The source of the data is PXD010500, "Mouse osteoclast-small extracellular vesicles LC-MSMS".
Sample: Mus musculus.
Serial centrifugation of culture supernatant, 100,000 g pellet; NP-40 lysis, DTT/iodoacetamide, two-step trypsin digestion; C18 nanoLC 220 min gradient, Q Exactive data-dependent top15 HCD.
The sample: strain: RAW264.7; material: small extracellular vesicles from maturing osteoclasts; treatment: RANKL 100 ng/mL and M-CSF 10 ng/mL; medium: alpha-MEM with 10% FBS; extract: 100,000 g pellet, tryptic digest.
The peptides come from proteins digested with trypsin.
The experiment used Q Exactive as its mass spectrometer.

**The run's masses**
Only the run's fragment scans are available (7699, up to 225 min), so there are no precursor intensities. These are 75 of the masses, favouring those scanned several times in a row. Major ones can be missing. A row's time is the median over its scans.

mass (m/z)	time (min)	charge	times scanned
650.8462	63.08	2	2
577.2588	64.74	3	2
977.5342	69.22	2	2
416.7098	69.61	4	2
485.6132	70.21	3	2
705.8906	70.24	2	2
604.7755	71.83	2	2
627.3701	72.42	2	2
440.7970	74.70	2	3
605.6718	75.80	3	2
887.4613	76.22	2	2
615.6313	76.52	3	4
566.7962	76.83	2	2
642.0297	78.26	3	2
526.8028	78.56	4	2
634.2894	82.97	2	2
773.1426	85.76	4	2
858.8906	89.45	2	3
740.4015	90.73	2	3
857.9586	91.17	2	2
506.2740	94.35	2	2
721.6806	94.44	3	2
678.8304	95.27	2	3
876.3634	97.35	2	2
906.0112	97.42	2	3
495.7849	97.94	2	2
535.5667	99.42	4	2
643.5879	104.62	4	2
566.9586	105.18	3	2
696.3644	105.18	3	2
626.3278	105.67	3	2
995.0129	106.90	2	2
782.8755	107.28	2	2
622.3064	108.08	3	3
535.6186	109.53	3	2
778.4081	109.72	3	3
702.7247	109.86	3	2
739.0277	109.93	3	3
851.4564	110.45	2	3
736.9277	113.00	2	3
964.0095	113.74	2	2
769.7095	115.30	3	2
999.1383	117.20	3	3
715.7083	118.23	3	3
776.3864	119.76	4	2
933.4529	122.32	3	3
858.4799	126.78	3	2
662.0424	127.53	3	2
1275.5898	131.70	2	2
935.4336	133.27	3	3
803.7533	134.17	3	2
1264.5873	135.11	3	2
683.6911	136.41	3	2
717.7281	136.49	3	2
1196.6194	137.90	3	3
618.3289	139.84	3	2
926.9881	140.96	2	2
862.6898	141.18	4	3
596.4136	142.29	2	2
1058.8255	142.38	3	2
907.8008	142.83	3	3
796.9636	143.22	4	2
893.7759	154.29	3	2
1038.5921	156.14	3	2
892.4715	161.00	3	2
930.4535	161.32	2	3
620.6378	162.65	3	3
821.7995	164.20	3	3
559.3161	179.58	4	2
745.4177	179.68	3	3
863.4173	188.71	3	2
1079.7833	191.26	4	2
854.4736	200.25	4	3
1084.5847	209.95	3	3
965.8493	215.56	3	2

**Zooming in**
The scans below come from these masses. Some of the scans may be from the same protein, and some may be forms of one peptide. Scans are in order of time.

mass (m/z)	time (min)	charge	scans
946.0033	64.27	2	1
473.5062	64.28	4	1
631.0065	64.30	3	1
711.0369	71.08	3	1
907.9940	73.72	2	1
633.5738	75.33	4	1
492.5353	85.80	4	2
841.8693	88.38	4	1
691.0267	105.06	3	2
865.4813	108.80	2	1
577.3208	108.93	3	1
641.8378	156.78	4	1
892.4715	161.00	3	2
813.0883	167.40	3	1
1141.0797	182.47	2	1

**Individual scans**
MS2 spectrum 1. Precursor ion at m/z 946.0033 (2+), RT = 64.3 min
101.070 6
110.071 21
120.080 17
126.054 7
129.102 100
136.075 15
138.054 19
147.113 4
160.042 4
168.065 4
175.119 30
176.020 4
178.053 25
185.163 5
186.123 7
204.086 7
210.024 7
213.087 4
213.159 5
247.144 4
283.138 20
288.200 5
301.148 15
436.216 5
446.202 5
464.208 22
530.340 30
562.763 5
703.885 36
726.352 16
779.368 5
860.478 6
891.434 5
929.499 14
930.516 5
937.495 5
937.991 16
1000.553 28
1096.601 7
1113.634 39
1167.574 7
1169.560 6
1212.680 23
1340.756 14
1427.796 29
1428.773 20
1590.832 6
Explained peaks: 175.119 -> y1 | 288.200 -> y2 | 530.340 -> y4 | 929.499 -> y8 | 1000.553 -> y9 | 1113.634 -> y10 | 1212.680 -> y11 | 1340.756 -> y12 | 1427.796 -> y13 | 1590.832 -> y14 | 301.148 -> b3 | 464.208 -> b4 | 891.434 -> b8 | 1096.601 -> y10-NH3 | 283.138 -> b3-H2O | 446.202 -> b4-H2O | 436.216 -> a4 | 937.495 -> parent-NH3++ | 185.163 -> int. VL-CO | 186.123 -> int. GK | 213.159 -> int. VL | 101.070 -> imm. Q | 136.075 -> imm. Y
Likeliest peptide: DGKYSQVLANGLDNKLR
Confidence in the match: secure
Also possible: none close

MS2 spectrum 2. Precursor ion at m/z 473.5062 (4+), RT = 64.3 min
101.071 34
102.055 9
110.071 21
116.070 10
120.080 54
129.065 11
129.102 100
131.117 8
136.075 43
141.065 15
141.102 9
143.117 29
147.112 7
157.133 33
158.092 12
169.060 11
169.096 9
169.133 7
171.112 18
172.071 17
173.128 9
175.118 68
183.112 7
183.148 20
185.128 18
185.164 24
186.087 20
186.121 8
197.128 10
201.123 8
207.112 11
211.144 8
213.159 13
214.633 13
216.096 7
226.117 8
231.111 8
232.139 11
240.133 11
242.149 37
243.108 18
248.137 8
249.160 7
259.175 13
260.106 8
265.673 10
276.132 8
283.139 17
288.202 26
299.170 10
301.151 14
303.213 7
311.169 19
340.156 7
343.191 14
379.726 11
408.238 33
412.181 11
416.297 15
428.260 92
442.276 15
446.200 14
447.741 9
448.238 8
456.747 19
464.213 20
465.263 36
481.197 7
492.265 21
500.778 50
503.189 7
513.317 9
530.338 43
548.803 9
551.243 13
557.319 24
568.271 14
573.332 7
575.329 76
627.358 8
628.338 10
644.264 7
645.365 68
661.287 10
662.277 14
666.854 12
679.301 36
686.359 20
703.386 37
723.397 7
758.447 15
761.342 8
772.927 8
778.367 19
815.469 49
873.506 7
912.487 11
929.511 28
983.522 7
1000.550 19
The same neutral mass as scan 1, at another charge and at about the same time. The peaks in common include that scan's b3, b4, y1, y2, y4, y8 and y9.
Explained peaks: 175.118 -> y1 | 288.202 -> y2 | 416.297 -> y3 | 530.338 -> y4 | 265.673 -> y4++ | 645.365 -> y5 | 758.447 -> y6 | 379.726 -> y6++ | 815.469 -> y7 | 408.238 -> y7++ | 929.511 -> y8 | 465.263 -> y8++ | 1000.550 -> y9 | 500.778 -> y9++ | 557.319 -> y10++ | 301.151 -> b3 | 464.213 -> b4 | 551.243 -> b5 | 679.301 -> b6 | 340.156 -> b6++ | 778.367 -> b7 | 158.092 -> y1-NH3 | 513.317 -> y4-NH3 | 627.358 -> y5-H2O | 628.338 -> y5-NH3 | 912.487 -> y8-NH3 | 456.747 -> y8-NH3++ | 983.522 -> y9-NH3 | 492.265 -> y9-NH3++ | 548.803 -> y10-NH3++ | 283.139 -> b3-H2O | 446.200 -> b4-H2O | 661.287 -> b6-H2O | 662.277 -> b6-NH3 | 761.342 -> b7-NH3 | 143.117 -> int. GL-CO | 157.133 -> int. LA-CO | 171.112 -> int. GL | 172.071 -> int. NG | 185.128 -> int. LA | 185.164 -> int. VL-CO | 186.087 -> int. AN | 186.121 -> int. GK | 213.159 -> int. VL | 216.096 -> int. SQ | 243.108 -> int. ANG | 299.170 -> int. LAN | 101.071 -> imm. Q | 136.075 -> imm. Y
Likeliest peptide: DGKYSQVLANGLDNKLR
Confidence in the match: secure
Also possible: none close

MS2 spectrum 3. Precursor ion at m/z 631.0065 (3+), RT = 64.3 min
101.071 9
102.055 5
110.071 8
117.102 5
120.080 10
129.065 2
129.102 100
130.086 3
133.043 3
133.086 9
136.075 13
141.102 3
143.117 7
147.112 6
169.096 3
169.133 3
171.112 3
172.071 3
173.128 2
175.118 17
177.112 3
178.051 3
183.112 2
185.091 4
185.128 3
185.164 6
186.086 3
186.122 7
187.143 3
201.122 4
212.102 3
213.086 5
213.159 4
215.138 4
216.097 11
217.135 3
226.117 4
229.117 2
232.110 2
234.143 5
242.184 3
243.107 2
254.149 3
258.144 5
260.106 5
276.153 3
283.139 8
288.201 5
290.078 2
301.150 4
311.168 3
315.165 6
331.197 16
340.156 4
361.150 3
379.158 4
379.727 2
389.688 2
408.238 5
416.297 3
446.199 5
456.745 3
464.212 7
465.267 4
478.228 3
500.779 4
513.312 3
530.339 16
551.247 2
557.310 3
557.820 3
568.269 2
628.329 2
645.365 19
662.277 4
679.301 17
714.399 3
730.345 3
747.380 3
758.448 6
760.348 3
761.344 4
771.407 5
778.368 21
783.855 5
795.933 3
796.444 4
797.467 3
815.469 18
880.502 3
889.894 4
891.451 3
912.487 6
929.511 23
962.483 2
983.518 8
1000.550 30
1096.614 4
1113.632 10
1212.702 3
The same neutral mass as scan 2, at another charge and at about the same time. Recurring here: scan 2's y5, y6, y6++, y7, y7++, y8, y9 and y9++.
Explained peaks: 175.118 -> y1 | 288.201 -> y2 | 416.297 -> y3 | 530.339 -> y4 | 645.365 -> y5 | 758.448 -> y6 | 379.727 -> y6++ | 815.469 -> y7 | 408.238 -> y7++ | 929.511 -> y8 | 1000.550 -> y9 | 500.779 -> y9++ | 1113.632 -> y10 | 1212.702 -> y11 | 714.399 -> y13++ | 795.933 -> y14++ | 301.150 -> b3 | 464.212 -> b4 | 551.247 -> b5 | 679.301 -> b6 | 340.156 -> b6++ | 778.368 -> b7 | 389.688 -> b7++ | 891.451 -> b8 | 962.483 -> b9 | 513.312 -> y4-NH3 | 912.487 -> y8-NH3 | 456.745 -> y8-NH3++ | 983.518 -> y9-NH3 | 1096.614 -> y10-NH3 | 283.139 -> b3-H2O | 446.199 -> b4-H2O | 662.277 -> b6-NH3 | 761.344 -> b7-NH3 | 143.117 -> int. GL-CO | 171.112 -> int. GL | 172.071 -> int. NG | 185.128 -> int. LA | 185.164 -> int. VL-CO | 186.086 -> int. AN | 186.122 -> int. GK | 201.122 -> int. LD-CO | 213.159 -> int. VL | 216.097 -> int. SQ | 229.117 -> int. LD | 242.184 -> int. KL | 243.107 -> int. ANG | 315.165 -> int. SQV | 361.150 -> int. YSQ-H2O | 379.158 -> int. YSQ | 478.228 -> int. YSQV | 101.071 -> imm. Q | 136.075 -> imm. Y
Likeliest peptide: DGKYSQVLANGLDNKLR
Confidence in the match: secure
Also possible: none close

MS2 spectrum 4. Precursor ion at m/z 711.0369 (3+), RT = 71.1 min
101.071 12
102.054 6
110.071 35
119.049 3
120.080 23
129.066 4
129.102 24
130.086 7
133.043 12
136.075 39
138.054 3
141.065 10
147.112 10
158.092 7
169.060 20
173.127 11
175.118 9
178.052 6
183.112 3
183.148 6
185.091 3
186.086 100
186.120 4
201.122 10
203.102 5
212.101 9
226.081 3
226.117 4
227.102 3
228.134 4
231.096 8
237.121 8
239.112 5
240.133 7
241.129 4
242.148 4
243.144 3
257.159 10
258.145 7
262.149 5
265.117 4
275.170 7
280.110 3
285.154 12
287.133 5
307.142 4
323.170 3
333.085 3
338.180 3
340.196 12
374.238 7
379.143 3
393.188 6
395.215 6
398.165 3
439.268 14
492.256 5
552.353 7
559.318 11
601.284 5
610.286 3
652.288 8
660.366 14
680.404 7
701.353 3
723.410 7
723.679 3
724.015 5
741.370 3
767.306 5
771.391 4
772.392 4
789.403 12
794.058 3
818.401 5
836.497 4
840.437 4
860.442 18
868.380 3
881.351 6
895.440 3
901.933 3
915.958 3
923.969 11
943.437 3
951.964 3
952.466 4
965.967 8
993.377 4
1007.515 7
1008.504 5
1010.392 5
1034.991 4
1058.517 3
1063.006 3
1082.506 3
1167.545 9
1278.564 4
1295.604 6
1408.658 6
Explained peaks: 147.112 -> y1 | 275.170 -> y2 | 374.238 -> y3 | 559.318 -> y5 | 660.366 -> y6 | 789.403 -> y7 | 860.442 -> y8 | 1007.515 -> y9 | 1167.545 -> y10 | 1295.604 -> y11 | 923.969 -> y16++ | 186.086 -> b2 | 285.154 -> b3 | 723.410 -> b7 | 836.497 -> b8 | 129.102 -> y1-H2O | 130.086 -> y1-NH3 | 258.145 -> y2-NH3 | 771.391 -> y7-H2O | 772.392 -> y7-NH3 | 1278.564 -> y11-NH3 | 169.060 -> b2-NH3 | 158.092 -> a2 | 257.159 -> a3 | 203.102 -> int. ET-CO | 212.101 -> int. PN | 228.134 -> int. QV | 231.096 -> int. ET | 242.148 -> int. IQ | 243.144 -> int. NK | 287.133 -> int. TGQ | 340.196 -> int. PNK | 379.143 -> int. C[Carbamidomethyl]FA | 439.268 -> int. VPNK | 680.404 -> int. PNKVIQ | 101.071 -> imm. Q | 102.054 -> imm. E | 120.080 -> imm. F | 133.043 -> imm. C(cam)
Likeliest peptide: ANVPNKVIQC[Carbamidomethyl]FAETGQVQK
Confidence in the match: secure
Also possible: none close

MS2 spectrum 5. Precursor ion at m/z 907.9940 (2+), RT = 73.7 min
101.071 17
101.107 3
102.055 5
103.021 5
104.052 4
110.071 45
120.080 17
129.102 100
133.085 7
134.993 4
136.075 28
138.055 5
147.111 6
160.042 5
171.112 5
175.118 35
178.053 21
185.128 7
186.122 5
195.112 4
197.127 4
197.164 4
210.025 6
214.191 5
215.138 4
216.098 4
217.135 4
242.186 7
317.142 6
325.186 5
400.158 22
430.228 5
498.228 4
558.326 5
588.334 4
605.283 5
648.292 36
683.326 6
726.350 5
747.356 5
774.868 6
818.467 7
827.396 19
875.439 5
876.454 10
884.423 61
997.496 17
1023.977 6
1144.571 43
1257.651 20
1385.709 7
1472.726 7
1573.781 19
Explained peaks: 175.118 -> y1 | 827.396 -> y6 | 884.423 -> y7 | 997.496 -> y8 | 1144.571 -> y9 | 1257.651 -> y10 | 1385.709 -> y11 | 1472.726 -> y12 | 1573.781 -> y13 | 242.186 -> b2 | 558.326 -> b5 | 818.467 -> b7 | 101.107 -> a1 | 214.191 -> a2 | 171.112 -> int. IG | 197.127 -> int. IT-H2O | 215.138 -> int. IT | 216.098 -> int. SQ | 317.142 -> int. TSQ | 430.228 -> int. ITSQ | 101.071 -> imm. Q | 120.080 -> imm. F | 136.075 -> imm. Y
Likeliest peptide: KITSQIFIGPTYYQR
Confidence in the match: secure
Also possible: none close

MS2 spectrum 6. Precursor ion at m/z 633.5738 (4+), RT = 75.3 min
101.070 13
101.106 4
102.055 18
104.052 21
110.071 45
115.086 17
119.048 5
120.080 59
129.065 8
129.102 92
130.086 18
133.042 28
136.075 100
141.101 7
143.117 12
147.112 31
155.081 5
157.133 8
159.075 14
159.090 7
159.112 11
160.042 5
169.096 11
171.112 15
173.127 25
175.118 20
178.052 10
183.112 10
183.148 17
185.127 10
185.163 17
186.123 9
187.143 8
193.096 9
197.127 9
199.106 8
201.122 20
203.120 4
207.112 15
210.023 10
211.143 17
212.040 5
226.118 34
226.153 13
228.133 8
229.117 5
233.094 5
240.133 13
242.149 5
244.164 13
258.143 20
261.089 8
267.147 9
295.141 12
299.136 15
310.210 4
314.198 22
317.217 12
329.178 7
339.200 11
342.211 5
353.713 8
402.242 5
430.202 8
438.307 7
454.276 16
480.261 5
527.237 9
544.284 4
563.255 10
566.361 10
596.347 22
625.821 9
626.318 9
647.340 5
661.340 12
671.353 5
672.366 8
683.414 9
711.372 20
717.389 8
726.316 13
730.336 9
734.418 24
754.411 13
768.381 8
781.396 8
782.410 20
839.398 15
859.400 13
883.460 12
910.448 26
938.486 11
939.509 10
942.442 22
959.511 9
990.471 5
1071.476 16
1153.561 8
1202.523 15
Explained peaks: 147.112 -> y1 | 317.217 -> y3 | 159.112 -> y3++ | 454.276 -> y4 | 596.347 -> y6 | 711.372 -> y7 | 782.410 -> y8 | 942.442 -> y9 | 1071.476 -> y10 | 1202.523 -> y11 | 730.336 -> y14++ | 129.102 -> b2++ | 734.418 -> b7 | 480.261 -> b9++ | 130.086 -> y1-NH3 | 527.237 -> y10-H2O++ | 171.112 -> b3-NH3++ | 717.389 -> b7-NH3 | 101.106 -> a1 | 240.133 -> int. TGV-H2O | 258.143 -> int. TGV | 329.178 -> int. QLS | 339.200 -> int. PQL | 101.070 -> imm. Q | 102.055 -> imm. E | 104.052 -> imm. M | 110.071 -> imm. H | 133.042 -> imm. C(cam) | 136.075 -> imm. Y
Likeliest peptide: KKTGVGYPQLSAVMEC[Carbamidomethyl]ADAAHGLK
Confidence in the match: secure
Also possible: none close

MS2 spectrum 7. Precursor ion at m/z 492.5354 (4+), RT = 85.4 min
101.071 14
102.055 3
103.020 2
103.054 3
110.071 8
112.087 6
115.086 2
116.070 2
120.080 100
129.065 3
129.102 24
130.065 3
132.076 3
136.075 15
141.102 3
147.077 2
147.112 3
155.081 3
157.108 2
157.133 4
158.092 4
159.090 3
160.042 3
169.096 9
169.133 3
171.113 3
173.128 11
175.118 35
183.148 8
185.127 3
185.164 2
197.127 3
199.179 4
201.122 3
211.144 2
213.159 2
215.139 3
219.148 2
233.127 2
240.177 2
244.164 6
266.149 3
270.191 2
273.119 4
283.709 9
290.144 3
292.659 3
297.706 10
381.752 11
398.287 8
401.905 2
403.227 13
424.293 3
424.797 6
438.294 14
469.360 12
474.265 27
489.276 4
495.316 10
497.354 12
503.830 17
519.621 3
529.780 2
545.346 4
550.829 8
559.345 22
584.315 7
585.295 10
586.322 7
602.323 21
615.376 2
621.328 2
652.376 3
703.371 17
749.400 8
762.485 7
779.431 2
Explained peaks: 175.118 -> y1 | 290.144 -> y2 | 403.227 -> y3 | 474.265 -> y4 | 602.323 -> y5 | 703.371 -> y6 | 270.191 -> b2 | 398.287 -> b3 | 497.354 -> b4 | 297.706 -> b5++ | 381.752 -> b7++ | 438.294 -> b8++ | 495.316 -> b9++ | 559.345 -> b10++ | 157.108 -> y1-H2O | 158.092 -> y1-NH3 | 273.119 -> y2-NH3 | 584.315 -> y5-H2O | 585.295 -> y5-NH3 | 292.659 -> y5-H2O++ | 240.177 -> b4-H2O++ | 550.829 -> b10-NH3++ | 469.360 -> a4 | 141.102 -> int. PA-CO | 157.133 -> int. AI-CO | 169.096 -> int. PA | 169.133 -> int. VP-CO | 185.127 -> int. AI | 197.127 -> int. VP | 266.149 -> int. PPA | 101.071 -> imm. Q | 112.087 -> imm. R-NH3 | 120.080 -> imm. F
Likeliest peptide: RLKVPPAINQFTQALDR
Confidence in the match: secure
Also possible: none close

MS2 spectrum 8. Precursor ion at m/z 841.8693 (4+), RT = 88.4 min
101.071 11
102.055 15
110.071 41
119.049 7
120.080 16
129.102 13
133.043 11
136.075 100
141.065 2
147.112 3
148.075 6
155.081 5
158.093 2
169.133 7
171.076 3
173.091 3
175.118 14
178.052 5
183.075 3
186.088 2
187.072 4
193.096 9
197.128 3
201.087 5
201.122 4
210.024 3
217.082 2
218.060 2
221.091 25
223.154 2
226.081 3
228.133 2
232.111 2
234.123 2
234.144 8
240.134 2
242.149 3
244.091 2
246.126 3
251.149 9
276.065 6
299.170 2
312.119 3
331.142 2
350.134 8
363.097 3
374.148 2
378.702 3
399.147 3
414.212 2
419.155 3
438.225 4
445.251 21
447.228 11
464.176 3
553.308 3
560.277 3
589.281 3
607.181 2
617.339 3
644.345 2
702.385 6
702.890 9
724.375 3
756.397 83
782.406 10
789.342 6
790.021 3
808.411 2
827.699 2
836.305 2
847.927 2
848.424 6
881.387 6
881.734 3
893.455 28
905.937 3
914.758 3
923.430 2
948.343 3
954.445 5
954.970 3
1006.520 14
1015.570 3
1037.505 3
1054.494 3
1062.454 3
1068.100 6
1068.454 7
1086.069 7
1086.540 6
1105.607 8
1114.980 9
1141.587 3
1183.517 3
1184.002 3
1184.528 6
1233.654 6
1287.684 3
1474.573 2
Explained peaks: 175.118 -> y1 | 445.251 -> y4 | 560.277 -> y5 | 756.397 -> y7 | 378.702 -> y7++ | 893.455 -> y8 | 447.228 -> y8++ | 1105.607 -> y10 | 553.308 -> y10++ | 1233.654 -> y11 | 617.339 -> y11++ | 702.385 -> y13++ | 782.406 -> y14++ | 847.927 -> y15++ | 1114.980 -> y20++ | 1183.517 -> y21++ | 789.342 -> y21+++ | 881.387 -> y23+++ | 221.091 -> b2 | 350.134 -> b3 | 464.176 -> b4 | 158.093 -> y1-NH3 | 438.225 -> y8-H2O++ | 607.181 -> b5-NH3 | 193.096 -> a2 | 169.133 -> int. PV-CO | 187.072 -> int. GE | 197.128 -> int. PV | 218.060 -> int. C[Carbamidomethyl]G | 223.154 -> int. LH-CO | 226.081 -> int. EN-H2O | 228.133 -> int. QV | 242.149 -> int. LQ | 244.091 -> int. EN | 251.149 -> int. LH | 276.065 -> int. C[Carbamidomethyl]D | 299.170 -> int. GLQ | 331.142 -> int. C[Carbamidomethyl]GL | 363.097 -> int. DSC[Carbamidomethyl] | 374.148 -> int. NC[Carbamidomethyl]V | 414.212 -> int. YLH | 101.071 -> imm. Q | 102.055 -> imm. E | 110.071 -> imm. H | 133.043 -> imm. C(cam) | 136.075 -> imm. Y | 702.890 -> y13++ isotope
Likeliest peptide: YGENC[Carbamidomethyl]VYLHGDSC[Carbamidomethyl]DMC[Carbamidomethyl]GLQVLHPVDAAQR
Confidence in the match: secure
Also possible: none close

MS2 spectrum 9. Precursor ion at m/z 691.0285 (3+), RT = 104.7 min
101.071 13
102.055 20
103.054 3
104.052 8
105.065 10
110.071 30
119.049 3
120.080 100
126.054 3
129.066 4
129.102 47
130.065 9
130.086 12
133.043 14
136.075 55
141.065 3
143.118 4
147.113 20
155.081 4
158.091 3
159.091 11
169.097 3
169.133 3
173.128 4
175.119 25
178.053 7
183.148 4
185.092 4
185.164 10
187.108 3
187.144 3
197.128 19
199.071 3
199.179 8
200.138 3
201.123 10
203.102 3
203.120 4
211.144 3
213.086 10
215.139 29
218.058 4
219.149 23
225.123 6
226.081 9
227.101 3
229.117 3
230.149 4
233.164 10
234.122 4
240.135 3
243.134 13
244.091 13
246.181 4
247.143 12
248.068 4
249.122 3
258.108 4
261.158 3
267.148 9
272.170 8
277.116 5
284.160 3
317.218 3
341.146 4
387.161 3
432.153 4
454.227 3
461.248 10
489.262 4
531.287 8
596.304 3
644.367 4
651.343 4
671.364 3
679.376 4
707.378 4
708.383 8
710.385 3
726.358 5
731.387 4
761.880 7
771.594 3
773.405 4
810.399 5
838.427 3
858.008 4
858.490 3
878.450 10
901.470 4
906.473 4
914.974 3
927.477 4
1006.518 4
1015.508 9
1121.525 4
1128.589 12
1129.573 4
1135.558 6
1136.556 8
Explained peaks: 175.119 -> y1 | 531.287 -> y4 | 644.367 -> y5 | 773.405 -> y6 | 901.470 -> y7 | 1015.508 -> y8 | 1128.589 -> y9 | 679.376 -> y11++ | 914.974 -> y15++ | 243.134 -> b2 | 158.091 -> y1-NH3 | 906.473 -> y15-NH3++ | 225.123 -> b2-H2O | 761.880 -> b13-H2O++ | 102.055 -> a1 | 215.139 -> a2 | 101.071 -> imm. Q
Likeliest peptide: ELENEVTKLNQELENLR
Confidence in the match: secure
Also possible: none close

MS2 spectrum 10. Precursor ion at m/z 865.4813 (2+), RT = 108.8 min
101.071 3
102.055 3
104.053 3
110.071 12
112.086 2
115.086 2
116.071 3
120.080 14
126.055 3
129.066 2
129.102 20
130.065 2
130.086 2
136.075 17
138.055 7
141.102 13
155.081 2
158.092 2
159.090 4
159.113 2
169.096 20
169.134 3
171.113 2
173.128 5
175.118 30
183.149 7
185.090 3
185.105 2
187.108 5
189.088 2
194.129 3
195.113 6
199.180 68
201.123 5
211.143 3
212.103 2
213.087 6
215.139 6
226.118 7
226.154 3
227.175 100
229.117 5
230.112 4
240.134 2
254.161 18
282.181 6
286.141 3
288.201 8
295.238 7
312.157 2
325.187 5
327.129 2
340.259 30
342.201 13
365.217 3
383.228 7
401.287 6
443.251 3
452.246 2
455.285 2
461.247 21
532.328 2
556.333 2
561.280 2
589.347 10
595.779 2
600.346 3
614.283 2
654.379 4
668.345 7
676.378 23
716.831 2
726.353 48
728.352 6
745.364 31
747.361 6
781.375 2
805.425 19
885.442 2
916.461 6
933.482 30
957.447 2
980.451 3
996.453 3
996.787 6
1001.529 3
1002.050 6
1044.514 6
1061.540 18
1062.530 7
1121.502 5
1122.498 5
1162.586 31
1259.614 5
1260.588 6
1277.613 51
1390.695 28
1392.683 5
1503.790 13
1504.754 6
Explained peaks: 175.118 -> y1 | 288.201 -> y2 | 401.287 -> y3 | 532.328 -> y4 | 589.347 -> y5 | 676.378 -> y6 | 805.425 -> y7 | 933.482 -> y8 | 1061.540 -> y9 | 1162.586 -> y10 | 1277.613 -> y11 | 1390.695 -> y12 | 1503.790 -> y13 | 227.175 -> b2 | 340.259 -> b3 | 158.092 -> y1-NH3 | 916.461 -> y8-NH3 | 1044.514 -> y9-NH3 | 1259.614 -> y11-H2O | 1260.588 -> y11-NH3 | 199.180 -> a2 | 201.123 -> int. LD-CO | 212.103 -> int. TQ-H2O | 229.117 -> int. LD | 230.112 -> int. TQ | 342.201 -> int. LLD | 443.251 -> int. LLDT | 455.285 -> int. LLLD | 101.071 -> imm. Q | 102.055 -> imm. E | 104.053 -> imm. M | 112.086 -> imm. R-NH3
Likeliest peptide: LLLLDTQQESGMLLR
Confidence in the match: secure
Also possible: none close

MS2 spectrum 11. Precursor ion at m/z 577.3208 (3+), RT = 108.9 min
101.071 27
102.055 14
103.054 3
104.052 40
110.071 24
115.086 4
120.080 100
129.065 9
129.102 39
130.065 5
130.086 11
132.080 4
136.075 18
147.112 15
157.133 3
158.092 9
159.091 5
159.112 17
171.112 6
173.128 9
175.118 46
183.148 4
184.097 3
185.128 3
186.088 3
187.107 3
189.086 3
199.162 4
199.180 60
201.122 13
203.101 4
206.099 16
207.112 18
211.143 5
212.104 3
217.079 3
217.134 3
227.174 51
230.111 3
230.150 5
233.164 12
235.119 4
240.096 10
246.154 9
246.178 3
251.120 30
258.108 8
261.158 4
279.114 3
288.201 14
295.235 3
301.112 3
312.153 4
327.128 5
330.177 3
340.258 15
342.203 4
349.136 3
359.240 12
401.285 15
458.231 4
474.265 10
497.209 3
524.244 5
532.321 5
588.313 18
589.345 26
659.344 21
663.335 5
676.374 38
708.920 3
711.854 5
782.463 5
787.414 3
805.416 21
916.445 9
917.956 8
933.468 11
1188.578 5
The same neutral mass as scan 10, at another charge and at about the same time. Recurring here: scan 10's y1, y2, y3, y4, y5, y6, y7 and y8.
Explained peaks: 175.118 -> y1 | 288.201 -> y2 | 401.285 -> y3 | 532.321 -> y4 | 589.345 -> y5 | 676.374 -> y6 | 805.416 -> y7 | 933.468 -> y8 | 227.174 -> b2 | 340.258 -> b3 | 158.092 -> y1-NH3 | 659.344 -> y6-NH3 | 330.177 -> y6-NH3++ | 787.414 -> y7-H2O | 916.445 -> y8-NH3 | 458.231 -> y8-H2O++ | 199.180 -> a2 | 101.071 -> imm. Q | 102.055 -> imm. E | 104.052 -> imm. M
Likeliest peptide: LLLLDTQQESGMLLR
Confidence in the match: secure
Also possible: none close

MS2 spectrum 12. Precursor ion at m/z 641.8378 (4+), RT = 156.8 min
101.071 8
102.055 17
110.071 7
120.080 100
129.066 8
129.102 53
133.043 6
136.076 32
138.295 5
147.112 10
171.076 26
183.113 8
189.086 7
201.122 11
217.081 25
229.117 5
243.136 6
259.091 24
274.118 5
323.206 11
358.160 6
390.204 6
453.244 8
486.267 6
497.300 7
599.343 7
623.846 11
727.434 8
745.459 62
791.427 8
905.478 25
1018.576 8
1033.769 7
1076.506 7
Explained peaks: 147.112 -> y1 | 745.459 -> y6 | 905.478 -> y7 | 453.244 -> y7++ | 1018.576 -> y8 | 623.846 -> y10++ | 217.081 -> b2 | 1076.506 -> b9 | 129.102 -> y1-H2O | 189.086 -> a2 | 201.122 -> int. EV-CO | 229.117 -> int. EV | 259.091 -> int. EE | 274.118 -> int. LC[Carbamidomethyl] | 323.206 -> int. PPK | 358.160 -> int. EEV | 486.267 -> int. PPKY | 102.055 -> imm. E | 120.080 -> imm. F | 133.043 -> imm. C(cam) | 136.076 -> imm. Y
Likeliest peptide: TDVNKIEEFLEEVLC[Carbamidomethyl]PPKYLK
Confidence in the match: probable
Also possible: none close

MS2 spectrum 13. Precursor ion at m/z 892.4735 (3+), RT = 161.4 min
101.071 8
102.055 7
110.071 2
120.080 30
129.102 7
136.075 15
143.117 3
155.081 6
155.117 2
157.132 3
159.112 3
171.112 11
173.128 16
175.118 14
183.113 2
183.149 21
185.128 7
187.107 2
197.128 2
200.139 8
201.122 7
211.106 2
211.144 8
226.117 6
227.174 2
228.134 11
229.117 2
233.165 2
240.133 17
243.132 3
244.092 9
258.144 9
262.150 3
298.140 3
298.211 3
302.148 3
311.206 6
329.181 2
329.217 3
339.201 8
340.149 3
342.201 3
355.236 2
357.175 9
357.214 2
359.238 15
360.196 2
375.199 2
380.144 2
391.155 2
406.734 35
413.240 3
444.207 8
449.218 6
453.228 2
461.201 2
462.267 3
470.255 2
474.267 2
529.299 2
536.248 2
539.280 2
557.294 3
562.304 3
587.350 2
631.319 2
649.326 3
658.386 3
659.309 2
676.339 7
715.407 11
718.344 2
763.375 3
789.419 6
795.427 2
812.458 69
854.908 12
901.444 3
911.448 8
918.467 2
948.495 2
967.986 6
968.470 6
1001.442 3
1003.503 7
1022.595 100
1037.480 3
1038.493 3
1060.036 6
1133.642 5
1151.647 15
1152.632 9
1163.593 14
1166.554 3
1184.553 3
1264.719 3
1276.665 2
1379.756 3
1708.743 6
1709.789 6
Explained peaks: 175.118 -> y1 | 359.238 -> y3 | 474.267 -> y4 | 587.350 -> y5 | 658.386 -> y6 | 715.407 -> y7 | 812.458 -> y8 | 406.734 -> y8++ | 1022.595 -> y10 | 1151.647 -> y11 | 1264.719 -> y12 | 171.112 -> b2 | 258.144 -> b3 | 357.214 -> b4 | 649.326 -> b6 | 1037.480 -> b10 | 1184.553 -> b11 | 795.427 -> y8-NH3 | 1133.642 -> y11-H2O | 240.133 -> b3-H2O | 339.201 -> b4-H2O | 718.344 -> b7-H2O | 1166.554 -> b11-H2O | 143.117 -> a2 | 329.217 -> a4 | 155.081 -> int. PG | 157.132 -> int. AL-CO | 159.112 -> int. SV-CO | 183.149 -> int. PI-CO | 185.128 -> int. AL | 187.107 -> int. SV | 200.139 -> int. LN-CO | 201.122 -> int. LD-CO | 211.144 -> int. PI | 226.117 -> int. PGA | 228.134 -> int. LN | 229.117 -> int. LD | 243.132 -> int. LE | 302.148 -> int. PGF | 357.175 -> int. NLE | 375.199 -> int. FLN | 380.144 -> int. YES | 413.240 -> int. LDAL | 449.218 -> int. PGFF | 562.304 -> int. PGFFL | 676.339 -> int. PGFFLN | 102.055 -> imm. E | 120.080 -> imm. F | 136.075 -> imm. Y
Likeliest peptide: VASVYESPGFFLNLEPIPGALDALR
Confidence in the match: secure
Also possible: none close

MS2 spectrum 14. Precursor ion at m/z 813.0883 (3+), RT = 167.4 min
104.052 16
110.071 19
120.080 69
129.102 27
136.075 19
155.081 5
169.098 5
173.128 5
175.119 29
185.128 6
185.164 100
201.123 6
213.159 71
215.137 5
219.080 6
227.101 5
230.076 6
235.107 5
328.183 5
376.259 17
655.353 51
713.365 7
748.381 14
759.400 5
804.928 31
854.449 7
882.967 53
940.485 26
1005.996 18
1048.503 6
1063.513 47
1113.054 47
Explained peaks: 175.119 -> y1 | 655.353 -> y11++ | 748.381 -> y13++ | 804.928 -> y14++ | 854.449 -> y15++ | 882.967 -> y16++ | 940.485 -> y17++ | 1005.996 -> y18++ | 1063.513 -> y19++ | 1113.054 -> y20++ | 213.159 -> b2 | 185.164 -> a2 | 185.128 -> int. LA | 328.183 -> int. LVD | 104.052 -> imm. M | 120.080 -> imm. F
Likeliest peptide: VLVDMDGVLADFESGLLQGFRR
Confidence in the match: probable
Also possible: none close

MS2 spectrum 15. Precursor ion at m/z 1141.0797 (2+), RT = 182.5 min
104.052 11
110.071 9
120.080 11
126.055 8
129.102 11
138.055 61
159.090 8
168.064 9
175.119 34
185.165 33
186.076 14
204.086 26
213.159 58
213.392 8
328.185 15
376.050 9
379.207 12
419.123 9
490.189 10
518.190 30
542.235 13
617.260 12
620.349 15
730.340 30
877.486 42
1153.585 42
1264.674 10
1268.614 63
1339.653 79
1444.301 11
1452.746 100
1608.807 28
Explained peaks: 175.119 -> y1 | 379.207 -> y3 | 620.349 -> y5 | 877.486 -> y8 | 1153.585 -> y10 | 1268.614 -> y11 | 1339.653 -> y12 | 1452.746 -> y13 | 1608.807 -> y15 | 213.159 -> b2 | 730.340 -> b7 | 185.165 -> a2 | 328.185 -> int. LVD | 419.123 -> int. DMDG | 104.052 -> imm. M | 120.080 -> imm. F
Likeliest peptide: VLVDMDGVLADFESGLLQGFR
Confidence in the match: secure
Also possible: none close

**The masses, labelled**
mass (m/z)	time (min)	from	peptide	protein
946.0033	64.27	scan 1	DGKYSQVLANGLDNKLR	Rps18
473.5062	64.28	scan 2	DGKYSQVLANGLDNKLR	Rps18
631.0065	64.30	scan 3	DGKYSQVLANGLDNKLR	Rps18
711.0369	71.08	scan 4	ANVPNKVIQC[Carbamidomethyl]FAETGQVQK	Cltc
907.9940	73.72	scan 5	KITSQIFIGPTYYQR	Polr2b
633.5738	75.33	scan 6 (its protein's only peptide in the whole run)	KKTGVGYPQLSAVMEC[Carbamidomethyl]ADAAHGLK	Gmpr2 (rests on one peptide)
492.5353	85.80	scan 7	RLKVPPAINQFTQALDR	Rpl7a
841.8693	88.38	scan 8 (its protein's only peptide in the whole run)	YGENC[Carbamidomethyl]VYLHGDSC[Carbamidomethyl]DMC[Carbamidomethyl]GLQVLHPVDAAQR	Mkrn1 (rests on one peptide)
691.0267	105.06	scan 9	ELENEVTKLNQELENLR	Bst2
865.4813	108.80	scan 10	LLLLDTQQESGMLLR	Tsr1
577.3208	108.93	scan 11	LLLLDTQQESGMLLR	Tsr1
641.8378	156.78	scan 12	TDVNKIEEFLEEVLC[Carbamidomethyl]PPKYLK	Clic4
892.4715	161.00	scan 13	VASVYESPGFFLNLEPIPGALDALR	Nt5c
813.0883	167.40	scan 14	VLVDMDGVLADFESGLLQGFRR	Nt5c
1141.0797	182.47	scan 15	VLVDMDGVLADFESGLLQGFR	Nt5c

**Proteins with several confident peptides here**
- Scans 13, 14 and 15: 3 peptides of 5'(3')-deoxyribonucleotidase, cytosolic type (Nt5c, Q9JM14). These scans cover residues 9-30 and 63-87 of its 200 residues.